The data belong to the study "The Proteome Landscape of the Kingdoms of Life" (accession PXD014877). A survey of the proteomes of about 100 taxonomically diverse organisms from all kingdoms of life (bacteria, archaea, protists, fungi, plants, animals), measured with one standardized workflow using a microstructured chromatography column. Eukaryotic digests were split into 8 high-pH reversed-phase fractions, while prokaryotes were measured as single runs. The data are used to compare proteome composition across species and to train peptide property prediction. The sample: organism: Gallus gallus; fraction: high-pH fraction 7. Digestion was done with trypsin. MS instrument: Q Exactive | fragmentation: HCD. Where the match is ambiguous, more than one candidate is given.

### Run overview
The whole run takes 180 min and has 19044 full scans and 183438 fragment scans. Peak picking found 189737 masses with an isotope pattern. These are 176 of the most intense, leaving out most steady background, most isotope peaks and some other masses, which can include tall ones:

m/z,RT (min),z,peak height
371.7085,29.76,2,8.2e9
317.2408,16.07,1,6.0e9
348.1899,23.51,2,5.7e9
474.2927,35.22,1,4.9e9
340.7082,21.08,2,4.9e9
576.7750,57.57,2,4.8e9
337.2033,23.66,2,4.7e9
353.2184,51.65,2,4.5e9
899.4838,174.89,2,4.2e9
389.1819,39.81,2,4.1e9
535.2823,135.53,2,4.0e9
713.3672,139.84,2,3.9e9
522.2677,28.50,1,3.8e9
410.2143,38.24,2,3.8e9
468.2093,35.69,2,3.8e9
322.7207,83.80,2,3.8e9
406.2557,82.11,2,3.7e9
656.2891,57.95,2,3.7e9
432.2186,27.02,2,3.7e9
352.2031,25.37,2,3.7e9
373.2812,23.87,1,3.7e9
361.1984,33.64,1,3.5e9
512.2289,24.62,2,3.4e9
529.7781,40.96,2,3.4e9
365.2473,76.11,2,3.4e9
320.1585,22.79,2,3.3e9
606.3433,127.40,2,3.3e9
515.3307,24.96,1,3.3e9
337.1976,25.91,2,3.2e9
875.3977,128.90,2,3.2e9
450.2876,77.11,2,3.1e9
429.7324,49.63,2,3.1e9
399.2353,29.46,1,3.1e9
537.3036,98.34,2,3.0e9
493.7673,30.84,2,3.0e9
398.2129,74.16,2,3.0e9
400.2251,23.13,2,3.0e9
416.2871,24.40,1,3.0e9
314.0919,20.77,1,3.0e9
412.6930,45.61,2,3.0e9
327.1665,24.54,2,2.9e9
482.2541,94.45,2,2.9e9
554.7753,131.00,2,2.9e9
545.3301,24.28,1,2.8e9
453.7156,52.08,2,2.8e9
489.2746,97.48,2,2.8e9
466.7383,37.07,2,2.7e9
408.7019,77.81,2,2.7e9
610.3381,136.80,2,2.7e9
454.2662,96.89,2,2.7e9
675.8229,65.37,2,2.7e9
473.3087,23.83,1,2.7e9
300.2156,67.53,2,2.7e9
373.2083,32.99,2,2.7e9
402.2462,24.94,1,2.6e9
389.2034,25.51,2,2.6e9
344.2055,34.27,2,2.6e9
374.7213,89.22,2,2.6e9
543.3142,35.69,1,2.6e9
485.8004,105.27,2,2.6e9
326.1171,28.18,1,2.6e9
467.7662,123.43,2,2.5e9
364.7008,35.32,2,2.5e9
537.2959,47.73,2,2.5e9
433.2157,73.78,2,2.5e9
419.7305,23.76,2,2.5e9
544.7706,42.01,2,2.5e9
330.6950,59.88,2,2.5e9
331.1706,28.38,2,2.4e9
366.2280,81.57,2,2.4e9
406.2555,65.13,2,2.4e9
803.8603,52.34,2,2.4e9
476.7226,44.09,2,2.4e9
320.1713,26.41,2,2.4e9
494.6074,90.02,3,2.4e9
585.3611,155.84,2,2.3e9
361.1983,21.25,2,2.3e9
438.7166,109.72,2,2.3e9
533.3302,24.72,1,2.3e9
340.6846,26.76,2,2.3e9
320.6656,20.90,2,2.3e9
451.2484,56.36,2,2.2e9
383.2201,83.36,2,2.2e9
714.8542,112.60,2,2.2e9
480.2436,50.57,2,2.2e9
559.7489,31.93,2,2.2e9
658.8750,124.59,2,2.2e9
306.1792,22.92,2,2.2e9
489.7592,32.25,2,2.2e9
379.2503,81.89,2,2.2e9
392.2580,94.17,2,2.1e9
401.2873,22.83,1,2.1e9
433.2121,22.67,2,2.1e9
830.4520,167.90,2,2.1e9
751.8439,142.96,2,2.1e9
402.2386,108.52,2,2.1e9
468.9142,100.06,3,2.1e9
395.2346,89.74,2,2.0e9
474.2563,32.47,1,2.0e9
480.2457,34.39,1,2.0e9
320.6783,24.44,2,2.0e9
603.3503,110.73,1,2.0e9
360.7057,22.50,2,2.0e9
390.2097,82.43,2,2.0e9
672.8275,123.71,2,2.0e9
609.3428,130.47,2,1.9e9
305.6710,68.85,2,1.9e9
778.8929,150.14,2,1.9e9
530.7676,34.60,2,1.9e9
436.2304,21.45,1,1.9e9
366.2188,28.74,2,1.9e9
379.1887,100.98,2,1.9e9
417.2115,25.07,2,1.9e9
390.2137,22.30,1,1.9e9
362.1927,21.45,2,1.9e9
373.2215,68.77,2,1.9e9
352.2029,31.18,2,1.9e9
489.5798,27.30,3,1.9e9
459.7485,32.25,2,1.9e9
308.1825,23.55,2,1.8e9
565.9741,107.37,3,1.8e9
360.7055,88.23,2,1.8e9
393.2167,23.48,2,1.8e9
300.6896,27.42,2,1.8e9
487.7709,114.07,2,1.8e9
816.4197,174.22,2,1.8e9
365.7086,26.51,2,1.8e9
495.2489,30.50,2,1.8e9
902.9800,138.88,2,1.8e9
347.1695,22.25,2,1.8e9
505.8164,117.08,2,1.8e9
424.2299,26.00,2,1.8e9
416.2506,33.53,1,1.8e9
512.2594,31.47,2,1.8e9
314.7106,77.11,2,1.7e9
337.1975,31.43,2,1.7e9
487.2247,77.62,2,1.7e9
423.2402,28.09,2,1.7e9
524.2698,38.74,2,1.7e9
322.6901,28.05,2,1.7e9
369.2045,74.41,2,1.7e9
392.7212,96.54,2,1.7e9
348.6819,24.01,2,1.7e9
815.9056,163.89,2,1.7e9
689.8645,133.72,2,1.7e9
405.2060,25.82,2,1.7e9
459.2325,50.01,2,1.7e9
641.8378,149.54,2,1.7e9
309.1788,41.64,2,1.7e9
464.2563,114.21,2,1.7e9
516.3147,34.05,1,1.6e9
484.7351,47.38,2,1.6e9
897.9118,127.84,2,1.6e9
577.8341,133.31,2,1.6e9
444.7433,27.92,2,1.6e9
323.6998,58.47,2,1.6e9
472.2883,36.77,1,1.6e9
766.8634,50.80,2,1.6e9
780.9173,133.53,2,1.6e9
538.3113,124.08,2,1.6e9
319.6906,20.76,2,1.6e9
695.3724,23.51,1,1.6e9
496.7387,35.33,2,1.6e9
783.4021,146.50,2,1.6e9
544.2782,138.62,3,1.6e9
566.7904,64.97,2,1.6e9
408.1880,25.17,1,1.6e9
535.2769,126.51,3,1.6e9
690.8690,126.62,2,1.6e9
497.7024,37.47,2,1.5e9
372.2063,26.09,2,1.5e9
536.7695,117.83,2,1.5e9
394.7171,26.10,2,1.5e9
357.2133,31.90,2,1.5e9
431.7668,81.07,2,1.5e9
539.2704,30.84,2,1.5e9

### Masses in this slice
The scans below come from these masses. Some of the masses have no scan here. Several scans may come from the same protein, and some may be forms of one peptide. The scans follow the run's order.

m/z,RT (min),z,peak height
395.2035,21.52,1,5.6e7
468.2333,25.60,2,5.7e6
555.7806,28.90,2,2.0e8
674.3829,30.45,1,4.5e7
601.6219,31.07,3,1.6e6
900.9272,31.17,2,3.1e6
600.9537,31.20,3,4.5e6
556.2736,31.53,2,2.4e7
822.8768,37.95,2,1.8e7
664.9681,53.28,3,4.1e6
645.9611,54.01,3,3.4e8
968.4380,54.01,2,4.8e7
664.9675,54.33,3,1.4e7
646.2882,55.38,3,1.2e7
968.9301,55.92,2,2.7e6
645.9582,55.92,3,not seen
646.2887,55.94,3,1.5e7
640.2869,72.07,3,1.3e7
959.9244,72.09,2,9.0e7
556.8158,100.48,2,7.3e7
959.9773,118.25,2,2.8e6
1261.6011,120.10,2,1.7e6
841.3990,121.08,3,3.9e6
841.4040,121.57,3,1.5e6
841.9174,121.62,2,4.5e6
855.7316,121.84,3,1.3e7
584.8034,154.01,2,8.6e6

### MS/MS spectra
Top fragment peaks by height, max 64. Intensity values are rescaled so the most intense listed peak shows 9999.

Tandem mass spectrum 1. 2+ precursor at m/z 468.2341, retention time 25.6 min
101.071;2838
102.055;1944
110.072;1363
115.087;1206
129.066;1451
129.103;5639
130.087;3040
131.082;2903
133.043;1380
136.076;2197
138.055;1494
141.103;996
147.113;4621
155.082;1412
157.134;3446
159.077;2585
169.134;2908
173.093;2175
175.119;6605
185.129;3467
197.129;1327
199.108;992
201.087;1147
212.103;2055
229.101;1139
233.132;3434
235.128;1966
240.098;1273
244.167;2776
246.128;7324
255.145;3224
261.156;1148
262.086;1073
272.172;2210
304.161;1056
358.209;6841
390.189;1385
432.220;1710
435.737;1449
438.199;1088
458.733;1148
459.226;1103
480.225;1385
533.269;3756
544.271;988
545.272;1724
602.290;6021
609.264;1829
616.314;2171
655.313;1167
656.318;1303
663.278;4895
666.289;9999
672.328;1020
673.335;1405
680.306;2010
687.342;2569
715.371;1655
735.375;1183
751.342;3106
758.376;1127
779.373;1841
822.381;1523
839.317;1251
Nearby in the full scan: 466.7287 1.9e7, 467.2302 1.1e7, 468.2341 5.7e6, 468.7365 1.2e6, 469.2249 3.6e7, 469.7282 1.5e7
Best hit: LAAM(+15.99)TGAER [firm, 99%]
Peak identities: 175.119: y1 | 304.161: y2 | 432.220: y4 | 533.269: y5 | 680.306: y6 | 751.342: y7 | 822.381: y8 | 185.129: b2 | 663.278: y6-NH3 | 687.342: y7-CH4SO | 758.376: y8-CH4SO | 157.134: a2 | 459.226: precursor-H2O++ | 102.055: immonium E

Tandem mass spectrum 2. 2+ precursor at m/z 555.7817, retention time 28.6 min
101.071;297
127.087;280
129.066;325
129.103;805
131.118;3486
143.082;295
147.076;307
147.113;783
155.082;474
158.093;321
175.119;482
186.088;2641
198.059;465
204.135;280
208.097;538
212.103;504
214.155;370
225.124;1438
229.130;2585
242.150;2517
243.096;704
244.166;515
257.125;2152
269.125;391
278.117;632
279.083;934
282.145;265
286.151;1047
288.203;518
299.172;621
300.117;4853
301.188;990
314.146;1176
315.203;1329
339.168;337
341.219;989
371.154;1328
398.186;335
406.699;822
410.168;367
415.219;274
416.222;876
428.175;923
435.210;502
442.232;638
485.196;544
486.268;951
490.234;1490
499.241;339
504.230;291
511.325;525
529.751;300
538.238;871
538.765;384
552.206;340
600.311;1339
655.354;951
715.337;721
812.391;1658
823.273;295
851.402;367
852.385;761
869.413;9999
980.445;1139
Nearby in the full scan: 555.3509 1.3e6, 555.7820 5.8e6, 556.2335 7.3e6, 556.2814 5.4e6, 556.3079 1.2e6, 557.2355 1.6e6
Best hit: LQGPDNGQGPK [firm, 99%]
Peak identities: 147.113: y1 | 244.166: y2 | 301.188: y3 | 486.268: y5 | 600.311: y6 | 715.337: y7 | 812.391: y8 | 406.699: y8++ | 869.413: y9 | 435.210: y9++ | 499.241: y10++ | 242.150: b2 | 299.172: b3 | 129.103: y1-H2O | 398.186: y8-NH3++ | 851.402: y9-H2O | 852.385: y9-NH3 | 980.445: y10-NH3 | 490.234: y10-H2O++ | 225.124: b2-NH3 | 282.145: b3-NH3 | 214.155: a2 | 127.087: internal-GP-CO | 155.082: internal-GP | 158.093: internal-QG-CO | 186.088: internal-QG | 101.071: immonium Q

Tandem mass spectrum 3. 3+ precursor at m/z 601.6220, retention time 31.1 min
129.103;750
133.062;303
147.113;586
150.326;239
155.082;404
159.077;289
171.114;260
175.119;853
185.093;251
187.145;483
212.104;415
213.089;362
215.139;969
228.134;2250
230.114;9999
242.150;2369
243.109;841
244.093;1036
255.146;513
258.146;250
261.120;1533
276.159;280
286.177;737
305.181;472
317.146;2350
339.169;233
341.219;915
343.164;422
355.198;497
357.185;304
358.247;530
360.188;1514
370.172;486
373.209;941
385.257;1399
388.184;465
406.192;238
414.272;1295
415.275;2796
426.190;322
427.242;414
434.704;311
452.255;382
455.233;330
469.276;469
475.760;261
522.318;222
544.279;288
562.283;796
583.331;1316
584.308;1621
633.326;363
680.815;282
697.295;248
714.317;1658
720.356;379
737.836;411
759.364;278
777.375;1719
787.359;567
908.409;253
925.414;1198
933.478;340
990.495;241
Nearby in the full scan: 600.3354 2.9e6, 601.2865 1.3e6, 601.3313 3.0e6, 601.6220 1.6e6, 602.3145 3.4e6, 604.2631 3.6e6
Best hit: RAEQDNPGGVGSAGAETGK with an M+2 precursor [firm, 99%]
Peak identities: 147.113: y1 | 305.181: y3 | 562.283: y6 | 633.326: y7 | 720.356: y8 | 777.375: y9 | 933.478: y11 | 990.495: y12 | 544.279: y13++ | 787.359: y17++ | 357.185: b3 | 714.317: b6 | 406.192: b7++ | 434.704: b8++ | 925.414: b9 | 129.103: y1-H2O | 759.364: y9-H2O | 697.295: b6-NH3 | 426.190: b8-NH3++

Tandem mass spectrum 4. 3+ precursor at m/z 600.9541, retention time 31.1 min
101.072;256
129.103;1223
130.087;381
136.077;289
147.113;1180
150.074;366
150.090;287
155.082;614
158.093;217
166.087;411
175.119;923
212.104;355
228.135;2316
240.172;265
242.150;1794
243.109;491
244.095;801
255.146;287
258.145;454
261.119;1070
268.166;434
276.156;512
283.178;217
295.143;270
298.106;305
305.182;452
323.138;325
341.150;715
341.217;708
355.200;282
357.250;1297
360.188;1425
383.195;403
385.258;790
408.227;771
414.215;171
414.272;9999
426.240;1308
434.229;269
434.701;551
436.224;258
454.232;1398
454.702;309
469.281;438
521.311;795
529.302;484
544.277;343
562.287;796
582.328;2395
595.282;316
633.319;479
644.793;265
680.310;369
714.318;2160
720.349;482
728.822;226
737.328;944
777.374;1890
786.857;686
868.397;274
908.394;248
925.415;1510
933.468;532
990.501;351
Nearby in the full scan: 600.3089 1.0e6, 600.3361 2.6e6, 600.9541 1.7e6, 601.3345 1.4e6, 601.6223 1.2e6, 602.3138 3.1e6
Best hit: RAEQDNPGGVGSAGAETGK [firm, 99%]
Peak identities: 147.113: y1 | 305.182: y3 | 434.229: y4 | 562.287: y6 | 633.319: y7 | 720.349: y8 | 777.374: y9 | 933.468: y11 | 990.501: y12 | 544.277: y13++ | 714.318: b6 | 868.397: b8 | 434.701: b8++ | 925.415: b9 | 129.103: y1-H2O | 130.087: y1-NH3 | 908.394: b9-NH3 | 454.702: b9-NH3++ | 595.282: precursor-NH3+++ | 212.104: internal-PGG | 101.072: immonium Q

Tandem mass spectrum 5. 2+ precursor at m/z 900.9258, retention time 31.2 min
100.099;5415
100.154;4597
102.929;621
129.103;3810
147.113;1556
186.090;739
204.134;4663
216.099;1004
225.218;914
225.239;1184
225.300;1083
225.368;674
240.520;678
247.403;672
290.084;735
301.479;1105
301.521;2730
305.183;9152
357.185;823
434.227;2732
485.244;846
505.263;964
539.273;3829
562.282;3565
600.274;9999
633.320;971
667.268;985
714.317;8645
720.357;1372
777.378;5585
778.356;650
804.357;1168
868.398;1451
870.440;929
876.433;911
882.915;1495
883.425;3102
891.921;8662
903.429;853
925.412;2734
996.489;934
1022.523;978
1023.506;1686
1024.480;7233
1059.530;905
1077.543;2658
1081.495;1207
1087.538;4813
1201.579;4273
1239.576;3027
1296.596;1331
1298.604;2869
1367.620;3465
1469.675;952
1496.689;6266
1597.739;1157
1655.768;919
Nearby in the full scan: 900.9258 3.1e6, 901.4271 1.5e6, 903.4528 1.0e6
Same neutral mass as scan 4, at another charge and at about the same time. The peaks in common include that scan's b9, y1, y3, y4, y6, y7, y8 and y9.
Best hit: RAEQDNPGGVGSAGAETGK [firm, 99%]
Peak identities: 147.113: y1 | 204.134: y2 | 305.183: y3 | 434.227: y4 | 505.263: y5 | 562.282: y6 | 633.320: y7 | 720.357: y8 | 777.378: y9 | 876.433: y10 | 1087.538: y13 | 1201.579: y14 | 357.185: b3 | 485.244: b4 | 600.274: b5 | 714.317: b6 | 868.398: b8 | 925.412: b9 | 1024.480: b10 | 1081.495: b11 | 1239.576: b13 | 1296.596: b14 | 1367.620: b15 | 1496.689: b16 | 1597.739: b17 | 129.103: y1-H2O | 1298.604: y15-H2O | 778.356: y17-H2O++ | 996.489: a10 | 891.921: precursor-H2O++ | 216.099: internal-GSA

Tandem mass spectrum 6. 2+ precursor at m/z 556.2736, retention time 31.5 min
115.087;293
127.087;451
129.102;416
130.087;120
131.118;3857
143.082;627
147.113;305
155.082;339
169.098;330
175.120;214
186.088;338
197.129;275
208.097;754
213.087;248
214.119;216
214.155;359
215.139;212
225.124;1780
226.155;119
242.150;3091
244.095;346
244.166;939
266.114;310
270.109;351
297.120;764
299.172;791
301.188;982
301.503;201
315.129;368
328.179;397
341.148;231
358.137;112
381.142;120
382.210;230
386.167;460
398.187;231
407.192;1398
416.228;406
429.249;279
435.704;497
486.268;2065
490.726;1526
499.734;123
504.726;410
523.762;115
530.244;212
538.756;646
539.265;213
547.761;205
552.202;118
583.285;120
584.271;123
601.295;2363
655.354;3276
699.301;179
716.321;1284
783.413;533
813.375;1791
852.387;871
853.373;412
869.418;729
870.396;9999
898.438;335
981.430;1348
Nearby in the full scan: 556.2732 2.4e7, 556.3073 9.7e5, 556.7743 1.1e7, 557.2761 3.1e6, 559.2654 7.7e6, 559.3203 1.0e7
Against scan 2, this peptide measures about 0.98 Da heavier. The peaks in common include scan 2's b2, b3, y1, y2, y3 and y5. Moved by the same mass, divided by the ion's charge: that scan's y6 to 601.295, y7 to 716.321, y8 to 813.375, y8++ to 407.192, y9 to 870.396.
Best hit: LQGPDN(+0.98)GQGPK [firm, 99%]
Peak identities: 147.113: y1 | 244.166: y2 | 301.188: y3 | 429.249: y4 | 486.268: y5 | 601.295: y6 | 716.321: y7 | 813.375: y8 | 407.192: y8++ | 870.396: y9 | 435.704: y9++ | 499.734: y10++ | 242.150: b2 | 299.172: b3 | 129.102: y1-H2O | 130.087: y1-NH3 | 226.155: y2-H2O | 584.271: y6-NH3 | 699.301: y7-NH3 | 398.187: y8-H2O++ | 852.387: y9-H2O | 853.373: y9-NH3 | 981.430: y10-NH3 | 490.726: y10-H2O++ | 225.124: b2-NH3 | 214.155: a2 | 547.761: precursor-NH3++ | 127.087: internal-GP-CO | 155.082: internal-GP | 186.088: internal-QG | 213.087: internal-PD | 270.109: internal-GPD | 358.137: internal-N(+0.98)GQG

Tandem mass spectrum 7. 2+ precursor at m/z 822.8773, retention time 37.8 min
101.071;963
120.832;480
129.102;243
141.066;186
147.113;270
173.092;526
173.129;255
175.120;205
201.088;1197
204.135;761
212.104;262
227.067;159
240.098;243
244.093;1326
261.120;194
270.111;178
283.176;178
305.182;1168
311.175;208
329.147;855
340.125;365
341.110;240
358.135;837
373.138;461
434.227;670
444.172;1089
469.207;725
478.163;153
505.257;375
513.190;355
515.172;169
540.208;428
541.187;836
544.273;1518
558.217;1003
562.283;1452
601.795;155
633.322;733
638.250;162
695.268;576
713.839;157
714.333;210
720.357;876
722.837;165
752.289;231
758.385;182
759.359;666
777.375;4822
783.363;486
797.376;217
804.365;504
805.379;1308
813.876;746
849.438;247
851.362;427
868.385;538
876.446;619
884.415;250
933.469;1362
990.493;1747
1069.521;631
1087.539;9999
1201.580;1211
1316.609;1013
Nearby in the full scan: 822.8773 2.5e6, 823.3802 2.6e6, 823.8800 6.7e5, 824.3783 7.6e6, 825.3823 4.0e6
Against scan 5, this peptide measures about 156.10 Da lighter. The peaks in common include scan 5's y5, y6, y7, y8, y9, y10, y13 and y14. Shifted by that mass: scan 5's b3 to 201.088 (b2 here), b4 to 329.147 (b3 here), b5 to 444.172 (b4 here), b6 to 558.217 (b5 here), b10 to 868.385 (b9 here).
Best hit: AEQDNPGGVGSAGAETGK [firm, 99%]
Peak identities: 147.113: y1 | 204.135: y2 | 305.182: y3 | 434.227: y4 | 505.257: y5 | 562.283: y6 | 633.322: y7 | 720.357: y8 | 777.375: y9 | 876.446: y10 | 933.469: y11 | 990.493: y12 | 1087.539: y13 | 544.273: y13++ | 1201.580: y14 | 1316.609: y15 | 722.837: y16++ | 201.088: b2 | 329.147: b3 | 444.172: b4 | 558.217: b5 | 868.385: b9 | 129.102: y1-H2O | 759.359: y9-H2O | 1069.521: y13-H2O | 713.839: y16-H2O++ | 714.333: y16-NH3++ | 540.208: b5-H2O | 541.187: b5-NH3 | 638.250: b6-NH3 | 695.268: b7-NH3 | 752.289: b8-NH3 | 851.362: b9-NH3 | 173.092: a2 | 813.876: precursor-H2O++ | 212.104: internal-NP | 244.093: internal-QD | 311.175: internal-PGGV | 358.135: internal-QDN | 373.138: internal-EQD | 101.071: immonium Q

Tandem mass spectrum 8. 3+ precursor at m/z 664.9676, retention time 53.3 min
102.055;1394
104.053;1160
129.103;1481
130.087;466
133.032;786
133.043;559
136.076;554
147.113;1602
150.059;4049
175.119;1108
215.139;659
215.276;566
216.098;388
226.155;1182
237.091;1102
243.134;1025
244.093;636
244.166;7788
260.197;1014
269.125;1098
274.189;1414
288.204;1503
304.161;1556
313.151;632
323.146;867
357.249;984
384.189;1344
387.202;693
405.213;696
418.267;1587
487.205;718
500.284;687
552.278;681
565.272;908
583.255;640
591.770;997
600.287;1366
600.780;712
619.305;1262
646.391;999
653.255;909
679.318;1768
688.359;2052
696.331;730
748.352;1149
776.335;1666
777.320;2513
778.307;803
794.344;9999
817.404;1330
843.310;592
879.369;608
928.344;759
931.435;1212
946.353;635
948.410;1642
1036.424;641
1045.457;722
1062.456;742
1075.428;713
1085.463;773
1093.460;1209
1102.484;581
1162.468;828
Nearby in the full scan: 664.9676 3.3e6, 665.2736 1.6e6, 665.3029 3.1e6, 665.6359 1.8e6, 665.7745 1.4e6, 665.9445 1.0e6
Best hit: (+57.02)-QHLENDPGNNEDTDIPK [tentative, 55%]; or QH(+57.02)LENDPGNNEDTDIPK [speculative, 20%]
Localization is not certain.
Peak identities (first sequence): 147.113: y1 | 244.166: y2 | 357.249: y3 | 688.359: y6 | 817.404: y7 | 931.435: y8 | 1102.484: y10 | 600.287: y11++ | 323.146: b2 | 565.272: b4 | 679.318: b5 | 794.344: b6 | 948.410: b8 | 1062.456: b9 | 129.103: y1-H2O | 130.087: y1-NH3 | 226.155: y2-H2O | 1085.463: y10-NH3 | 591.770: y11-NH3++ | 776.335: b6-H2O | 777.320: b6-NH3 | 215.139: internal-LE-CO | 216.098: internal-EN-CO | 243.134: internal-LE | 244.093: internal-EN | 269.125: internal-PGN | 102.055: immonium E

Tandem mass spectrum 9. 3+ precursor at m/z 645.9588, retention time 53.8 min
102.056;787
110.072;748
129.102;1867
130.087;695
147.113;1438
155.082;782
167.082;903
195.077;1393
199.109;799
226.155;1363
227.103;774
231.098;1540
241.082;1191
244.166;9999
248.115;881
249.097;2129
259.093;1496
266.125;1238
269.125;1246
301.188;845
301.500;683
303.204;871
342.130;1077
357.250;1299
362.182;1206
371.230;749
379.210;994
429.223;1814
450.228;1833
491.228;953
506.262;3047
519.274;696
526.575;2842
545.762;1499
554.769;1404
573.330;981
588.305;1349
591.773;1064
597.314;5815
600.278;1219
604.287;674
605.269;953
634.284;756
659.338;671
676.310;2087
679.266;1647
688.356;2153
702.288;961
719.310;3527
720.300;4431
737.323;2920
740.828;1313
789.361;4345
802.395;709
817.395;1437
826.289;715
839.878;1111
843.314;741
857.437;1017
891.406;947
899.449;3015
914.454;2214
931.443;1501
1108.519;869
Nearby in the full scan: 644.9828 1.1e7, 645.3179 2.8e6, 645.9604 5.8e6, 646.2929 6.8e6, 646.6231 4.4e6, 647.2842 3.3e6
Best hit: QHLENDPGNNEDTDIPK [firm, 99%]
Peak identities: 147.113: y1 | 244.166: y2 | 357.250: y3 | 573.330: y5 | 688.356: y6 | 817.395: y7 | 931.443: y8 | 600.278: y11++ | 266.125: b2 | 379.210: b3 | 737.323: b6 | 891.406: b8 | 129.102: y1-H2O | 130.087: y1-NH3 | 226.155: y2-H2O | 591.773: y11-NH3++ | 248.115: b2-H2O | 249.097: b2-NH3 | 362.182: b3-NH3 | 491.228: b4-NH3 | 604.287: b5-H2O | 605.269: b5-NH3 | 719.310: b6-H2O | 720.300: b6-NH3 | 155.082: internal-PG | 269.125: internal-PGN | 102.056: immonium E | 110.072: immonium H

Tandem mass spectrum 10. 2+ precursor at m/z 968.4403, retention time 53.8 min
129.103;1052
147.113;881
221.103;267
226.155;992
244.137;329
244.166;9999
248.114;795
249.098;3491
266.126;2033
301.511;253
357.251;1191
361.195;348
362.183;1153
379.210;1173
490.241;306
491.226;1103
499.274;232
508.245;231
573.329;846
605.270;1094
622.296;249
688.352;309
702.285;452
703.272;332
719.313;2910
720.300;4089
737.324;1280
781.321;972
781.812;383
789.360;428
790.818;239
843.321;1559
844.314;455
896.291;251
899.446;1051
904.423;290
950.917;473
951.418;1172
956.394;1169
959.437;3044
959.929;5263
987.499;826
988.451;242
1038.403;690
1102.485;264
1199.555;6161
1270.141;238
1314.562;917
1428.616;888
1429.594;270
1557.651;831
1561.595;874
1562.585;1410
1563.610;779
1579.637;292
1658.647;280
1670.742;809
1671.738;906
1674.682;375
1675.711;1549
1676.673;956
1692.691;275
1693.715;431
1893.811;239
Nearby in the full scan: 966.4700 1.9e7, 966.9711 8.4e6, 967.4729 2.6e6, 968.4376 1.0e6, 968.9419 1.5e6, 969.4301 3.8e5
The same neutral mass as scan 9, at another charge and at about the same time. Recurring here: that scan's b2, b3, b6, y1, y2, y3, y5 and y6.
Best hit: QHLENDPGNNEDTDIPK [firm, 99%]
Peak identities: 147.113: y1 | 244.166: y2 | 357.251: y3 | 573.329: y5 | 688.352: y6 | 1102.485: y10 | 1199.555: y11 | 1314.562: y12 | 1428.616: y13 | 1557.651: y14 | 1670.742: y15 | 904.423: y16++ | 266.126: b2 | 379.210: b3 | 508.245: b4 | 622.296: b5 | 737.324: b6 | 1579.637: b14 | 1692.691: b15 | 129.103: y1-H2O | 226.155: y2-H2O | 248.114: b2-H2O | 249.098: b2-NH3 | 361.195: b3-H2O | 362.183: b3-NH3 | 490.241: b4-H2O | 491.226: b4-NH3 | 605.270: b5-NH3 | 719.313: b6-H2O | 720.300: b6-NH3 | 1561.595: b14-H2O | 1562.585: b14-NH3 | 781.321: b14-H2O++ | 781.812: b14-NH3++ | 1674.682: b15-H2O | 1675.711: b15-NH3 | 959.437: precursor-H2O++ | 959.929: precursor-NH3++ | 1671.738: y15 M+1

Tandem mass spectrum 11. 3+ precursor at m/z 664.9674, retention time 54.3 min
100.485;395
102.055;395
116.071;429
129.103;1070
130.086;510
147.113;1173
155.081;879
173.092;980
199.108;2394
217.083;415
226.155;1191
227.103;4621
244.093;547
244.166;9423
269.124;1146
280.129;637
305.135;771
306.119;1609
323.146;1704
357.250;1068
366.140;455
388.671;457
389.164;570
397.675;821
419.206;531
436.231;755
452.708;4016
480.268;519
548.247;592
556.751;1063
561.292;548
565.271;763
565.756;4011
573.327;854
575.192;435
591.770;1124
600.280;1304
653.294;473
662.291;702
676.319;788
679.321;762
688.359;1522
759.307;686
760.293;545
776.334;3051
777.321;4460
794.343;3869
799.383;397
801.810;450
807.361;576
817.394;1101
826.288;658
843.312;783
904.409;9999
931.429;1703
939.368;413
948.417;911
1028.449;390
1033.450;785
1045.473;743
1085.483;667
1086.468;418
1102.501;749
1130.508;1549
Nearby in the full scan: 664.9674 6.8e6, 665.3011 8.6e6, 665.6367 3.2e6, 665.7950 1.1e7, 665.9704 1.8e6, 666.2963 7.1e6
Compared with scan 10, the neutral mass is about 57.01 Da heavier. Recurring here: that scan's y1, y2, y3, y5 and y10. Shifted by that mass: scan 10's b2 to 323.146, b3 to 436.231, b4 to 565.271, b5 to 679.321, b6 to 794.343.
Best hit: QH(+57.02)LENDPGNNEDTDIPK [fair, 70%]; or (+57.02)-QHLENDPGNNEDTDIPK [speculative, 20%]
Localization is not certain.
Peak identities (first sequence): 147.113: y1 | 244.166: y2 | 357.250: y3 | 573.327: y5 | 817.394: y7 | 931.429: y8 | 1045.473: y9 | 1102.501: y10 | 600.280: y11++ | 323.146: b2 | 436.231: b3 | 565.271: b4 | 679.321: b5 | 794.343: b6 | 397.675: b6++ | 948.417: b8 | 129.103: y1-H2O | 130.086: y1-NH3 | 226.155: y2-H2O | 799.383: y7-H2O | 1028.449: y9-NH3 | 1085.483: y10-NH3 | 591.770: y11-NH3++ | 305.135: b2-H2O | 306.119: b2-NH3 | 419.206: b3-NH3 | 548.247: b4-NH3 | 662.291: b5-NH3 | 776.334: b6-H2O | 777.321: b6-NH3 | 388.671: b6-H2O++ | 389.164: b6-NH3++ | 155.081: internal-PG | 217.083: internal-DT | 244.093: internal-EN | 269.124: internal-PGN | 102.055: immonium E

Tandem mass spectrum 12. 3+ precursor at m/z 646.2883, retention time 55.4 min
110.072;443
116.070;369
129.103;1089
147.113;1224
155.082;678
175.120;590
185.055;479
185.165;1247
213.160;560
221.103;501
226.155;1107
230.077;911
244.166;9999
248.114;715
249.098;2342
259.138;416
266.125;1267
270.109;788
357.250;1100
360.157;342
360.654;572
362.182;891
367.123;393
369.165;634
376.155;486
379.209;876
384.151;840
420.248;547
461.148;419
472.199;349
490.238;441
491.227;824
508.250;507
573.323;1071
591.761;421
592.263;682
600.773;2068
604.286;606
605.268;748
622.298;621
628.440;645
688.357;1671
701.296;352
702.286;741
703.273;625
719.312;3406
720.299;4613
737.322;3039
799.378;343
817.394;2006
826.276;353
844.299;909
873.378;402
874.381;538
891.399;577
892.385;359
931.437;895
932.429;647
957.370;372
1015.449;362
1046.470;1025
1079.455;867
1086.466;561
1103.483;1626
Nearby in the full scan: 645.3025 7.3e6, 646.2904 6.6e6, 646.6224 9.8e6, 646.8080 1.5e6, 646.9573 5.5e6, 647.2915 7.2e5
Against scan 10, the neutral mass is about 0.98 Da heavier. Shared peaks include that scan's b4, b5, b6, y1, y2, y3, y5 and y6. Moved by the same mass: scan 10's y10 to 1103.483.
Best hit: QHLENDPGNN(+0.98)EDTDIPK [fair, 65%]; or QHLENDPGN(+0.98)NEDTDIPK [speculative, 30%]
Localization is not certain.
Peak identities (first sequence): 147.113: y1 | 244.166: y2 | 357.250: y3 | 573.323: y5 | 688.357: y6 | 817.394: y7 | 932.429: y8 | 1046.470: y9 | 1103.483: y10 | 600.773: y11++ | 266.125: b2 | 379.209: b3 | 508.250: b4 | 622.298: b5 | 737.322: b6 | 369.165: b6++ | 891.399: b8 | 129.103: y1-H2O | 226.155: y2-H2O | 799.378: y7-H2O | 1086.466: y10-NH3 | 592.263: y11-NH3++ | 248.114: b2-H2O | 249.098: b2-NH3 | 362.182: b3-NH3 | 490.238: b4-H2O | 491.227: b4-NH3 | 604.286: b5-H2O | 605.268: b5-NH3 | 719.312: b6-H2O | 720.299: b6-NH3 | 360.157: b6-H2O++ | 360.654: b6-NH3++ | 155.082: internal-PG | 230.077: internal-ND | 270.109: internal-DPG | 384.151: internal-NDPG | 110.072: immonium H

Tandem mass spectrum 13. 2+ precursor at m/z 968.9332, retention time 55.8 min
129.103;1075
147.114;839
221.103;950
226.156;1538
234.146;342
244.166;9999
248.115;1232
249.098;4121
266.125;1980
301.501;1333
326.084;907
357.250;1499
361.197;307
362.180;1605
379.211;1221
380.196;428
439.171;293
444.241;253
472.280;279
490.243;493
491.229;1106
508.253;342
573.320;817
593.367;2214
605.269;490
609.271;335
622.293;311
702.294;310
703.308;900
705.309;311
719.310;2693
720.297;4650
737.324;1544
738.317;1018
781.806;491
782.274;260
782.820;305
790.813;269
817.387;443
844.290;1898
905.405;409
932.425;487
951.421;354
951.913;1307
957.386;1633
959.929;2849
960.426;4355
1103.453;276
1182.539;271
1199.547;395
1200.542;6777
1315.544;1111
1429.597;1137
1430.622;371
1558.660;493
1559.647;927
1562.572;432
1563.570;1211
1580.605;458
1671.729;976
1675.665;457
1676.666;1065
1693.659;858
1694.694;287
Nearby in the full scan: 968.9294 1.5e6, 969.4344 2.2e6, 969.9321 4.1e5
Against scan 10, the neutral mass is about 0.99 Da heavier. Shared peaks include scan 10's b3, b4, b5, b6, y1, y2, y3 and y5. Shifted by that mass: that scan's b14 to 1580.605, y11 to 1200.542, y12 to 1315.544, y13 to 1429.597, y14 to 1558.660.
Best hit: QHLENDPGNN(+0.98)EDTDIPK [firm, 98%]
Peak identities: 147.114: y1 | 244.166: y2 | 357.250: y3 | 472.280: y4 | 573.320: y5 | 817.387: y7 | 932.425: y8 | 1200.542: y11 | 1315.544: y12 | 1429.597: y13 | 1558.660: y14 | 1671.729: y15 | 266.125: b2 | 379.211: b3 | 508.253: b4 | 622.293: b5 | 737.324: b6 | 1580.605: b14 | 790.813: b14++ | 129.103: y1-H2O | 226.156: y2-H2O | 1182.539: y11-H2O | 248.115: b2-H2O | 249.098: b2-NH3 | 361.197: b3-H2O | 362.180: b3-NH3 | 490.243: b4-H2O | 491.229: b4-NH3 | 605.269: b5-NH3 | 719.310: b6-H2O | 720.297: b6-NH3 | 1103.453: b10-NH3 | 1562.572: b14-H2O | 1563.570: b14-NH3 | 781.806: b14-H2O++ | 1675.665: b15-H2O | 1676.666: b15-NH3 | 959.929: precursor-H2O++ | 960.426: precursor-NH3++ | 380.196: internal-HLE

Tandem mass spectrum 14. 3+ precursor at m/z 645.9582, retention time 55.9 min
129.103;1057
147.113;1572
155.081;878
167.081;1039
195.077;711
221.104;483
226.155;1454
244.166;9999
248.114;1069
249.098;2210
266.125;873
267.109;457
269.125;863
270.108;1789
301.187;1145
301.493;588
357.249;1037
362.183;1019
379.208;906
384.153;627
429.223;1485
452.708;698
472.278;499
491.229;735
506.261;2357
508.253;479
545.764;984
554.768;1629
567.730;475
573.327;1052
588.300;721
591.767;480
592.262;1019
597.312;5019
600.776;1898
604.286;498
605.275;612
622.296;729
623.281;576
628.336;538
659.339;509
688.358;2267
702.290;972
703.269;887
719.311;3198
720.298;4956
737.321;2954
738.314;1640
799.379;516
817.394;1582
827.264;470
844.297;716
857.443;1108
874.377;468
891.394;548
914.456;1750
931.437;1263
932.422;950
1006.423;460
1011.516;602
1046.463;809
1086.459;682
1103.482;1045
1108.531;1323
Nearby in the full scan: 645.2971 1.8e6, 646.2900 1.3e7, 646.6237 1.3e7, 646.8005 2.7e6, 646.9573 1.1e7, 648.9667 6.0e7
The same precursor as scan 9, but 2 min later. The peaks in common include scan 9's b8, y1, y2, y3, y5, y6, y7 and y8.
Best hit: QHLENDPGNNEDTDIPK [firm, 99%]
Peak identities: 147.113: y1 | 244.166: y2 | 357.249: y3 | 472.278: y4 | 573.327: y5 | 688.358: y6 | 817.394: y7 | 931.437: y8 | 266.125: b2 | 379.208: b3 | 508.253: b4 | 622.296: b5 | 737.321: b6 | 891.394: b8 | 129.103: y1-H2O | 226.155: y2-H2O | 799.379: y7-H2O | 591.767: y11-NH3++ | 248.114: b2-H2O | 249.098: b2-NH3 | 362.183: b3-NH3 | 491.229: b4-NH3 | 604.286: b5-H2O | 605.275: b5-NH3 | 719.311: b6-H2O | 720.298: b6-NH3 | 874.377: b8-NH3 | 155.081: internal-PG | 269.125: internal-PGN | 270.108: internal-DPG | 384.153: internal-NDPG

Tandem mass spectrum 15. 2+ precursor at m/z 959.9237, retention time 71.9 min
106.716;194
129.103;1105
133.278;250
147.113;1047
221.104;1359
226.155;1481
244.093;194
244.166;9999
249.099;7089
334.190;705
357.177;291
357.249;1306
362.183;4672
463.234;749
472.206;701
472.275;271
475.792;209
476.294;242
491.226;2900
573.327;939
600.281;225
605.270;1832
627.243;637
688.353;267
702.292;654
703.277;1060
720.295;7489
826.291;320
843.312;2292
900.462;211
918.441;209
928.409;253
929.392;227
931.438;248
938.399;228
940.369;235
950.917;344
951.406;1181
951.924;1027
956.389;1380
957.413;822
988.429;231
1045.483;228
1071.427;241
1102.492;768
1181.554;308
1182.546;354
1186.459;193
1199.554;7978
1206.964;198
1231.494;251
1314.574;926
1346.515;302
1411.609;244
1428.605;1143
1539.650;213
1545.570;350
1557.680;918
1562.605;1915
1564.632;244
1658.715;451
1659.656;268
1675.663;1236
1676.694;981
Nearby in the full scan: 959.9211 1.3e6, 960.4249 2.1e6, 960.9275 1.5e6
Compared with scan 14, this peptide measures about 17.02 Da lighter. Shared peaks include that scan's y1, y2, y3, y4, y5, y6 and y8. Moved by the same mass: that scan's b2 to 249.099, b3 to 362.183, b4 to 491.226, b5 to 605.270, b6 to 720.295.
Best hit: (-17.03)-QHLENDPGNNEDTDIPK [firm, 99%]
Peak identities: 147.113: y1 | 244.166: y2 | 357.249: y3 | 472.275: y4 | 573.327: y5 | 688.353: y6 | 931.438: y8 | 1045.483: y9 | 1102.492: y10 | 1199.554: y11 | 600.281: y11++ | 1314.574: y12 | 1428.605: y13 | 1557.680: y14 | 249.099: b2 | 362.183: b3 | 491.226: b4 | 605.270: b5 | 720.295: b6 | 1231.494: b11 | 1346.515: b12 | 1562.605: b14 | 1675.663: b15 | 129.103: y1-H2O | 226.155: y2-H2O | 1181.554: y11-H2O | 1182.546: y11-NH3 | 1411.609: y13-NH3 | 1539.650: y14-H2O | 702.292: b6-H2O | 703.277: b6-NH3 | 1545.570: b14-NH3 | 221.104: a2 | 334.190: a3 | 463.234: a4 | 950.917: precursor-H2O++ | 951.406: precursor-NH3++ | 244.093: internal-EN | 357.177: internal-LEN | 472.206: internal-LEND

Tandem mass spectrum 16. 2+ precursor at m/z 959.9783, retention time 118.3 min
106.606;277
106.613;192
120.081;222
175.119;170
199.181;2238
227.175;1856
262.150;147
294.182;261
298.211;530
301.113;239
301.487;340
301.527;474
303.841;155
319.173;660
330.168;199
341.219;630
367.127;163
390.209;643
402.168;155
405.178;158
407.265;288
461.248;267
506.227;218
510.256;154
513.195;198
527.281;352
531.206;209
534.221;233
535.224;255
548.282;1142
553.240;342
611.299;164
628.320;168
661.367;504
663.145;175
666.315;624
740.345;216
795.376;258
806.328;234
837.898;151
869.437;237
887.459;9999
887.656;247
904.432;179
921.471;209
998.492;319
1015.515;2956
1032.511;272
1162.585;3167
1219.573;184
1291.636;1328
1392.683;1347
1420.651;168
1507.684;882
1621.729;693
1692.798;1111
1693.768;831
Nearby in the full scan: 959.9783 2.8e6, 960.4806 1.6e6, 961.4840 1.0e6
Best hit: LIANDTEFQPELSAAGSR [firm, 99%]
Peak identities: 175.119: y1 | 262.150: y2 | 319.173: y3 | 390.209: y4 | 461.248: y5 | 548.282: y6 | 661.367: y7 | 887.459: y9 | 1015.515: y10 | 1162.585: y11 | 1291.636: y12 | 1392.683: y13 | 1507.684: y14 | 1621.729: y15 | 1692.798: y16 | 227.175: b2 | 298.211: b3 | 527.281: b5 | 628.320: b6 | 904.432: b8 | 1032.511: b9 | 869.437: y9-H2O | 998.492: y10-NH3 | 837.898: y16-H2O++ | 510.256: b5-NH3 | 611.299: b6-NH3 | 740.345: b7-NH3 | 199.181: a2 | 301.113: internal-AND | 330.168: internal-ELS | 405.178: internal-EFQ | 506.227: internal-TEFQ | 120.081: immonium F

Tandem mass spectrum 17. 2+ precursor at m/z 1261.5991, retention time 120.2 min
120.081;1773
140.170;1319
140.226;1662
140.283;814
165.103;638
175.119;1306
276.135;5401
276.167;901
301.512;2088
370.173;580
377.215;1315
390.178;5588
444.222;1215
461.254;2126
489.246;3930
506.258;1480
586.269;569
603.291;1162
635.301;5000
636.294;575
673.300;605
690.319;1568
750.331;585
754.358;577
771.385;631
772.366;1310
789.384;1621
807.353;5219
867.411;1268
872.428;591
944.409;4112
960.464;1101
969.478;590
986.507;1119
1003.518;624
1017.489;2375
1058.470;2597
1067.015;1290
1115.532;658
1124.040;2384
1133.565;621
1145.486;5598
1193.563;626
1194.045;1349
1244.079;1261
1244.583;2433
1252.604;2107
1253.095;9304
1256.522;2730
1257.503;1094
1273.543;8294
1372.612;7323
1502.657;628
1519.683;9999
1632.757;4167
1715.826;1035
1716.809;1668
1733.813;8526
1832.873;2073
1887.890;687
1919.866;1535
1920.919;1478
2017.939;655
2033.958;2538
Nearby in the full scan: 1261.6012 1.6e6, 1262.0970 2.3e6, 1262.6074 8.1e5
Best hit: FQNVNSVTLFVQSNHGDEETTR [firm, 99%]
Peak identities: 175.119: y1 | 276.167: y2 | 377.215: y3 | 506.258: y4 | 635.301: y5 | 750.331: y6 | 807.353: y7 | 944.409: y8 | 1145.486: y10 | 1273.543: y11 | 1372.612: y12 | 1519.683: y13 | 1632.757: y14 | 1733.813: y15 | 867.411: y15++ | 1832.873: y16 | 960.464: y17++ | 2033.958: y18 | 1017.489: y18++ | 1067.015: y19++ | 276.135: b2 | 390.178: b3 | 489.246: b4 | 603.291: b5 | 690.319: b6 | 789.384: b7 | 1003.518: b9 | 1887.890: b17 | 1256.522: y11-NH3 | 1502.657: y13-NH3 | 1115.532: y20-NH3++ | 586.269: b5-NH3 | 673.300: b6-NH3 | 771.385: b7-H2O | 772.366: b7-NH3 | 872.428: b8-H2O | 986.507: b9-NH3 | 1133.565: b10-NH3 | 461.254: a4 | 1252.604: precursor-H2O++ | 1253.095: precursor-NH3++ | 120.081: immonium F

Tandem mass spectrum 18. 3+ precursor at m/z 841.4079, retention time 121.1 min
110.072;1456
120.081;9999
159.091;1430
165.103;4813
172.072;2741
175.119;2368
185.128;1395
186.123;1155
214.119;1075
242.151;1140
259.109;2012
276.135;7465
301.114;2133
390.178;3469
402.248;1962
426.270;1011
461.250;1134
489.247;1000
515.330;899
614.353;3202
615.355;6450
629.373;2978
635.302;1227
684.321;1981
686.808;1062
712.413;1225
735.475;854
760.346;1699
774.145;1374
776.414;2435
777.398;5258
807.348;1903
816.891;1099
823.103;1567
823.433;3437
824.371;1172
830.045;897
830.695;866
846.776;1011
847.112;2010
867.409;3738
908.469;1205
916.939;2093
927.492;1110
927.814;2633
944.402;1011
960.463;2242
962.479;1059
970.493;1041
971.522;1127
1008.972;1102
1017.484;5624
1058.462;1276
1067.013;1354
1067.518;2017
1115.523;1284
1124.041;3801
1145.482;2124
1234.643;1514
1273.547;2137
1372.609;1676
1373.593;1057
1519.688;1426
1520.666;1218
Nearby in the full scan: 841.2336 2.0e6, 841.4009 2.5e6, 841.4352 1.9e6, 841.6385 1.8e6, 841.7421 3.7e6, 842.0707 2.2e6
The same neutral mass as scan 17, at another charge. Recurring here: scan 17's y10, y11, y12, y13, y15++, y17++, y18++ and y19++.
Best hit: FQNVNSVTLFVQSNHGDEETTR [good, 90%]
Peak identities: 175.119: y1 | 635.302: y5 | 807.348: y7 | 944.402: y8 | 1058.462: y9 | 1145.482: y10 | 1273.547: y11 | 1372.609: y12 | 686.808: y12++ | 1519.688: y13 | 760.346: y13++ | 816.891: y14++ | 867.409: y15++ | 916.939: y16++ | 960.463: y17++ | 1017.484: y18++ | 1067.013: y19++ | 276.135: b2 | 390.178: b3 | 489.247: b4 | 1008.972: b18++ | 259.109: b2-NH3 | 1115.523: b20-NH3++ | 461.250: a4 | 186.123: internal-NV-CO | 214.119: internal-NV | 110.072: immonium H | 120.081: immonium F | 1067.518: y19++ M+1
Apparently also in the isolation window: NGETYNGHLVSC(+57.02)DNWM(+15.99)NINLR [z=3] - 172.072: b2 | 301.114: b3 | 402.248: y3 | 515.330: y4 | 629.373: y5 | 776.414: y6

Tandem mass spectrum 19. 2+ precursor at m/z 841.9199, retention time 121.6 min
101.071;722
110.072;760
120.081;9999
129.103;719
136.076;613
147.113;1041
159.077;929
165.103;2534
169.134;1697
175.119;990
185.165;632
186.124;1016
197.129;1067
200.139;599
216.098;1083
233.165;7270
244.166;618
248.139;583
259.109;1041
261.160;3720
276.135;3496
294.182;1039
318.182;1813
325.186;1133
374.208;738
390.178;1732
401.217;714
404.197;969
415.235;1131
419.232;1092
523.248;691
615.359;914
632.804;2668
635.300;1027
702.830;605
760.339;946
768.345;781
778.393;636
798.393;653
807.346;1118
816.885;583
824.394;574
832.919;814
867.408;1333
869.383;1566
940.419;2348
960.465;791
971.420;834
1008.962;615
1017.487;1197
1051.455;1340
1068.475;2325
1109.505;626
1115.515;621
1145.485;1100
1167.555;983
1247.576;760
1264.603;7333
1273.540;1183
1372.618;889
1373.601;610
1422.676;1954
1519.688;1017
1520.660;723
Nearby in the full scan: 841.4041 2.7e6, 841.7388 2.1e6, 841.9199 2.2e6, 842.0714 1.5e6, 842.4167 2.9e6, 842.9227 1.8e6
Best hit: FIGTPVQATNMNDFK [good, 90%]
Peak identities: 147.113: y1 | 294.182: y2 | 523.248: y4 | 768.345: y6 | 869.383: y7 | 940.419: y8 | 1068.475: y9 | 1167.555: y10 | 1264.603: y11 | 632.804: y11++ | 1422.676: y13 | 261.160: b2 | 318.182: b3 | 419.232: b4 | 615.359: b6 | 129.103: y1-H2O | 1051.455: y9-NH3 | 1247.576: y11-NH3 | 702.830: y13-H2O++ | 401.217: b4-H2O | 1372.618: b13-NH3 | 1519.688: b14-NH3 | 233.165: a2 | 832.919: precursor-H2O++ | 159.077: internal-GT | 169.134: internal-PV-CO | 197.129: internal-PV | 216.098: internal-TN | 325.186: internal-PVQ | 101.071: immonium Q | 120.081: immonium F

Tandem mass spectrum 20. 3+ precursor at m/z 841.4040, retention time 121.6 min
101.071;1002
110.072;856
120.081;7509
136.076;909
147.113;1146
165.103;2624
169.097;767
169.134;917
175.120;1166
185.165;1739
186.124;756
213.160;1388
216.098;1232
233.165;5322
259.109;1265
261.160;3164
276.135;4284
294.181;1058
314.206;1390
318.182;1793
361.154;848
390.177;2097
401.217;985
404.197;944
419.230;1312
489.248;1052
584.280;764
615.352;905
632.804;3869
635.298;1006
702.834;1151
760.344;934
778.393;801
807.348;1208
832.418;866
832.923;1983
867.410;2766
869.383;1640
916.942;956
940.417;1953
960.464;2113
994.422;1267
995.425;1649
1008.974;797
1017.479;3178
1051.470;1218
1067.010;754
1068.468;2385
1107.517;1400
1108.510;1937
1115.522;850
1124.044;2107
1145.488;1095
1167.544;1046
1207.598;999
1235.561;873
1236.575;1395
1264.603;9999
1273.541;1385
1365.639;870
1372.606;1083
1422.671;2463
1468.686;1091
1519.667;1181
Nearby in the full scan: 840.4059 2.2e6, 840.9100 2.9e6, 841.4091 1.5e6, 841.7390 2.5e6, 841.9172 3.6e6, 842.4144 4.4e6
The same neutral mass as scan 17, at another charge. Recurring here: that scan's y10, y11, y12, y13, y15++, y17++, y18++ and y19++.
Best hit: FQNVNSVTLFVQSNHGDEETTR [firm, 99%]
Peak identities: 175.120: y1 | 635.298: y5 | 807.348: y7 | 1145.488: y10 | 1273.541: y11 | 1372.606: y12 | 1519.667: y13 | 760.344: y13++ | 867.410: y15++ | 916.942: y16++ | 960.464: y17++ | 1017.479: y18++ | 1067.010: y19++ | 1124.044: y20++ | 276.135: b2 | 390.177: b3 | 489.248: b4 | 1008.974: b18++ | 259.109: b2-NH3 | 314.206: internal-VTL | 101.071: immonium Q | 110.072: immonium H | 120.081: immonium F

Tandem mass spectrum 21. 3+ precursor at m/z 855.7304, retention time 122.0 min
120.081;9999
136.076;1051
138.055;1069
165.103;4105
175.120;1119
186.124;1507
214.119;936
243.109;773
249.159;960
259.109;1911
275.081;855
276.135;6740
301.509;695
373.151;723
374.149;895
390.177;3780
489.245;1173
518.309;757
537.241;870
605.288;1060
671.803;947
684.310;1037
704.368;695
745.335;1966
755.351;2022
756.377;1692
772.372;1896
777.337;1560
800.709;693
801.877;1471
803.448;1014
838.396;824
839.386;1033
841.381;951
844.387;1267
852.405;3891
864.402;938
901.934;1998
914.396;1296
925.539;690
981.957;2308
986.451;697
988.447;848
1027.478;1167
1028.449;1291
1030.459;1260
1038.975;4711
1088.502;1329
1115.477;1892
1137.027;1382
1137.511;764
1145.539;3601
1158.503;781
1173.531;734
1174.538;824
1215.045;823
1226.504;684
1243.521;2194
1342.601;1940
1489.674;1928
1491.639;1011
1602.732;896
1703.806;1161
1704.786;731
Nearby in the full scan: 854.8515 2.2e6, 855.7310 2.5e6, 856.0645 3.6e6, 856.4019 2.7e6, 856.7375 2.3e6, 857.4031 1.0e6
Best hit: FQNVNC(+57.02)VTLFVQSNHGDEEATR [firm, 99%]
Peak identities: 175.120: y1 | 605.288: y5 | 777.337: y7 | 914.396: y8 | 1028.449: y9 | 1115.477: y10 | 1243.521: y11 | 1342.601: y12 | 671.803: y12++ | 1489.674: y13 | 745.335: y13++ | 1602.732: y14 | 801.877: y14++ | 1703.806: y15 | 852.405: y15++ | 901.934: y16++ | 981.957: y17++ | 1038.975: y18++ | 1088.502: y19++ | 1145.539: y20++ | 276.135: b2 | 390.177: b3 | 489.245: b4 | 165.103: y3-H2O++ | 1226.504: y11-NH3 | 1030.459: y18-NH3++ | 1137.027: y20-NH3++ | 259.109: b2-NH3 | 373.151: b3-NH3 | 844.387: b7-H2O | 186.124: internal-NV-CO | 214.119: internal-NV | 243.109: internal-QN | 275.081: internal-NC(+57.02) | 374.149: internal-VNC(+57.02) | 120.081: immonium F

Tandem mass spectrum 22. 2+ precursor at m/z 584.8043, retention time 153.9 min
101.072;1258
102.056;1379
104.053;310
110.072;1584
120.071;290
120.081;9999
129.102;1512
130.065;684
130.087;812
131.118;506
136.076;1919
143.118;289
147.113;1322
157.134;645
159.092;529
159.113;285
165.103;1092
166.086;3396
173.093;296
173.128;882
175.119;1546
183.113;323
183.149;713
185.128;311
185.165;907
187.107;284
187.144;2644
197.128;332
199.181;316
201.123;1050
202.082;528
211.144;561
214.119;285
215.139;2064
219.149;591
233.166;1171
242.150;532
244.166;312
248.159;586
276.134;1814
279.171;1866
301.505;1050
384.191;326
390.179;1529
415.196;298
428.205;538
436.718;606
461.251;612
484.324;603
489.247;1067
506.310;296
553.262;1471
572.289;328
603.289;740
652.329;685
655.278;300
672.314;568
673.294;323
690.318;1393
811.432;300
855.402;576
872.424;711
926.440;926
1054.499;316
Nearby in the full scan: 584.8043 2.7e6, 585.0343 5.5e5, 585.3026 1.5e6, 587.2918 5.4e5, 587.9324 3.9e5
Relative to scan 17, the neutral mass is about 1353.59 Da lighter. Shared peaks include scan 17's b2, b3, b4, b5 and b6. Shifted by that mass: that scan's y14 to 279.171 (y2 here).
Best hit: FQNVNSVTLF [fair, 75%]; or FQNVNSVTIF [speculative, 25%]
The sequence fits with Ile and with Leu.
Peak identities (first sequence): 166.086: y1 | 279.171: y2 | 276.134: b2 | 390.179: b3 | 489.247: b4 | 603.289: b5 | 690.318: b6 | 672.314: b6-H2O | 673.294: b6-NH3 | 872.424: b8-H2O | 461.251: a4 | 415.196: internal-NVNS | 101.072: immonium Q | 120.081: immonium F

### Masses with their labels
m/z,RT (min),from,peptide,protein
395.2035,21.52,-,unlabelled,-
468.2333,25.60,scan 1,LAAM(+15.99)TGAER,METTL3
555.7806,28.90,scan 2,LQGPDNGQGPK,TXNL1
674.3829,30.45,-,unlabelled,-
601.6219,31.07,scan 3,RAEQDNPGGVGSAGAETGK with an M+2 precursor,METTL3
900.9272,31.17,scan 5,RAEQDNPGGVGSAGAETGK,METTL3
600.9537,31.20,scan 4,RAEQDNPGGVGSAGAETGK,METTL3
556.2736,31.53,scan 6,LQGPDN(+0.98)GQGPK,TXNL1
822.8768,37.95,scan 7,AEQDNPGGVGSAGAETGK,METTL3
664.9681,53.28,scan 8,(+57.02)-QHLENDPGNNEDTDIPK (uncertain),"TXNL1, if the peptide is right"
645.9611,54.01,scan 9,QHLENDPGNNEDTDIPK,TXNL1
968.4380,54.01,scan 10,QHLENDPGNNEDTDIPK,TXNL1
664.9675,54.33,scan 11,QH(+57.02)LENDPGNNEDTDIPK (site uncertain),TXNL1
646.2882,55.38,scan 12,QHLENDPGNN(+0.98)EDTDIPK (site uncertain),TXNL1
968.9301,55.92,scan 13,QHLENDPGNN(+0.98)EDTDIPK,TXNL1
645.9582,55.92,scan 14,QHLENDPGNNEDTDIPK,TXNL1
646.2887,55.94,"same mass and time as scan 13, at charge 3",QHLENDPGNN(+0.98)EDTDIPK,TXNL1
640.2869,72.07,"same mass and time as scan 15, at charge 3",(-17.03)-QHLENDPGNNEDTDIPK,TXNL1
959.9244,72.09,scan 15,(-17.03)-QHLENDPGNNEDTDIPK,TXNL1
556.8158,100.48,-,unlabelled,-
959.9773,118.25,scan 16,LIANDTEFQPELSAAGSR,TXNL1
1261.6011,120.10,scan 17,FQNVNSVTLFVQSNHGDEETTR,TXNL1
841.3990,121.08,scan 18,FQNVNSVTLFVQSNHGDEETTR,TXNL1
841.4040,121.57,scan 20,FQNVNSVTLFVQSNHGDEETTR,TXNL1
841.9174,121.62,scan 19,FIGTPVQATNMNDFK,TXNL1
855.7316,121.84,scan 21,FQNVNC(+57.02)VTLFVQSNHGDEEATR,a variant or close relative of TXNL1
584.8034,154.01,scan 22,FQNVNSVTLF (I or L uncertain),TXNL1

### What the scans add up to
- Scans 1, 3, 4, 5 and 7: 3 peptides of mRNA m(6)A methyltransferase (METTL3, A0A8V0XKP3). These scans cover residues 163-171 and 185-203 of its 574 residues.
- Scans 2, 6, 9, 10, 11, 12, 13, 14, 15, 16, 17, 18, 19, 20, 21 and 22: 7 peptides of Thioredoxin-like protein 1 (TXNL1, A0A8V0Y035) or of its close relatives. Scan 8 may belong here too.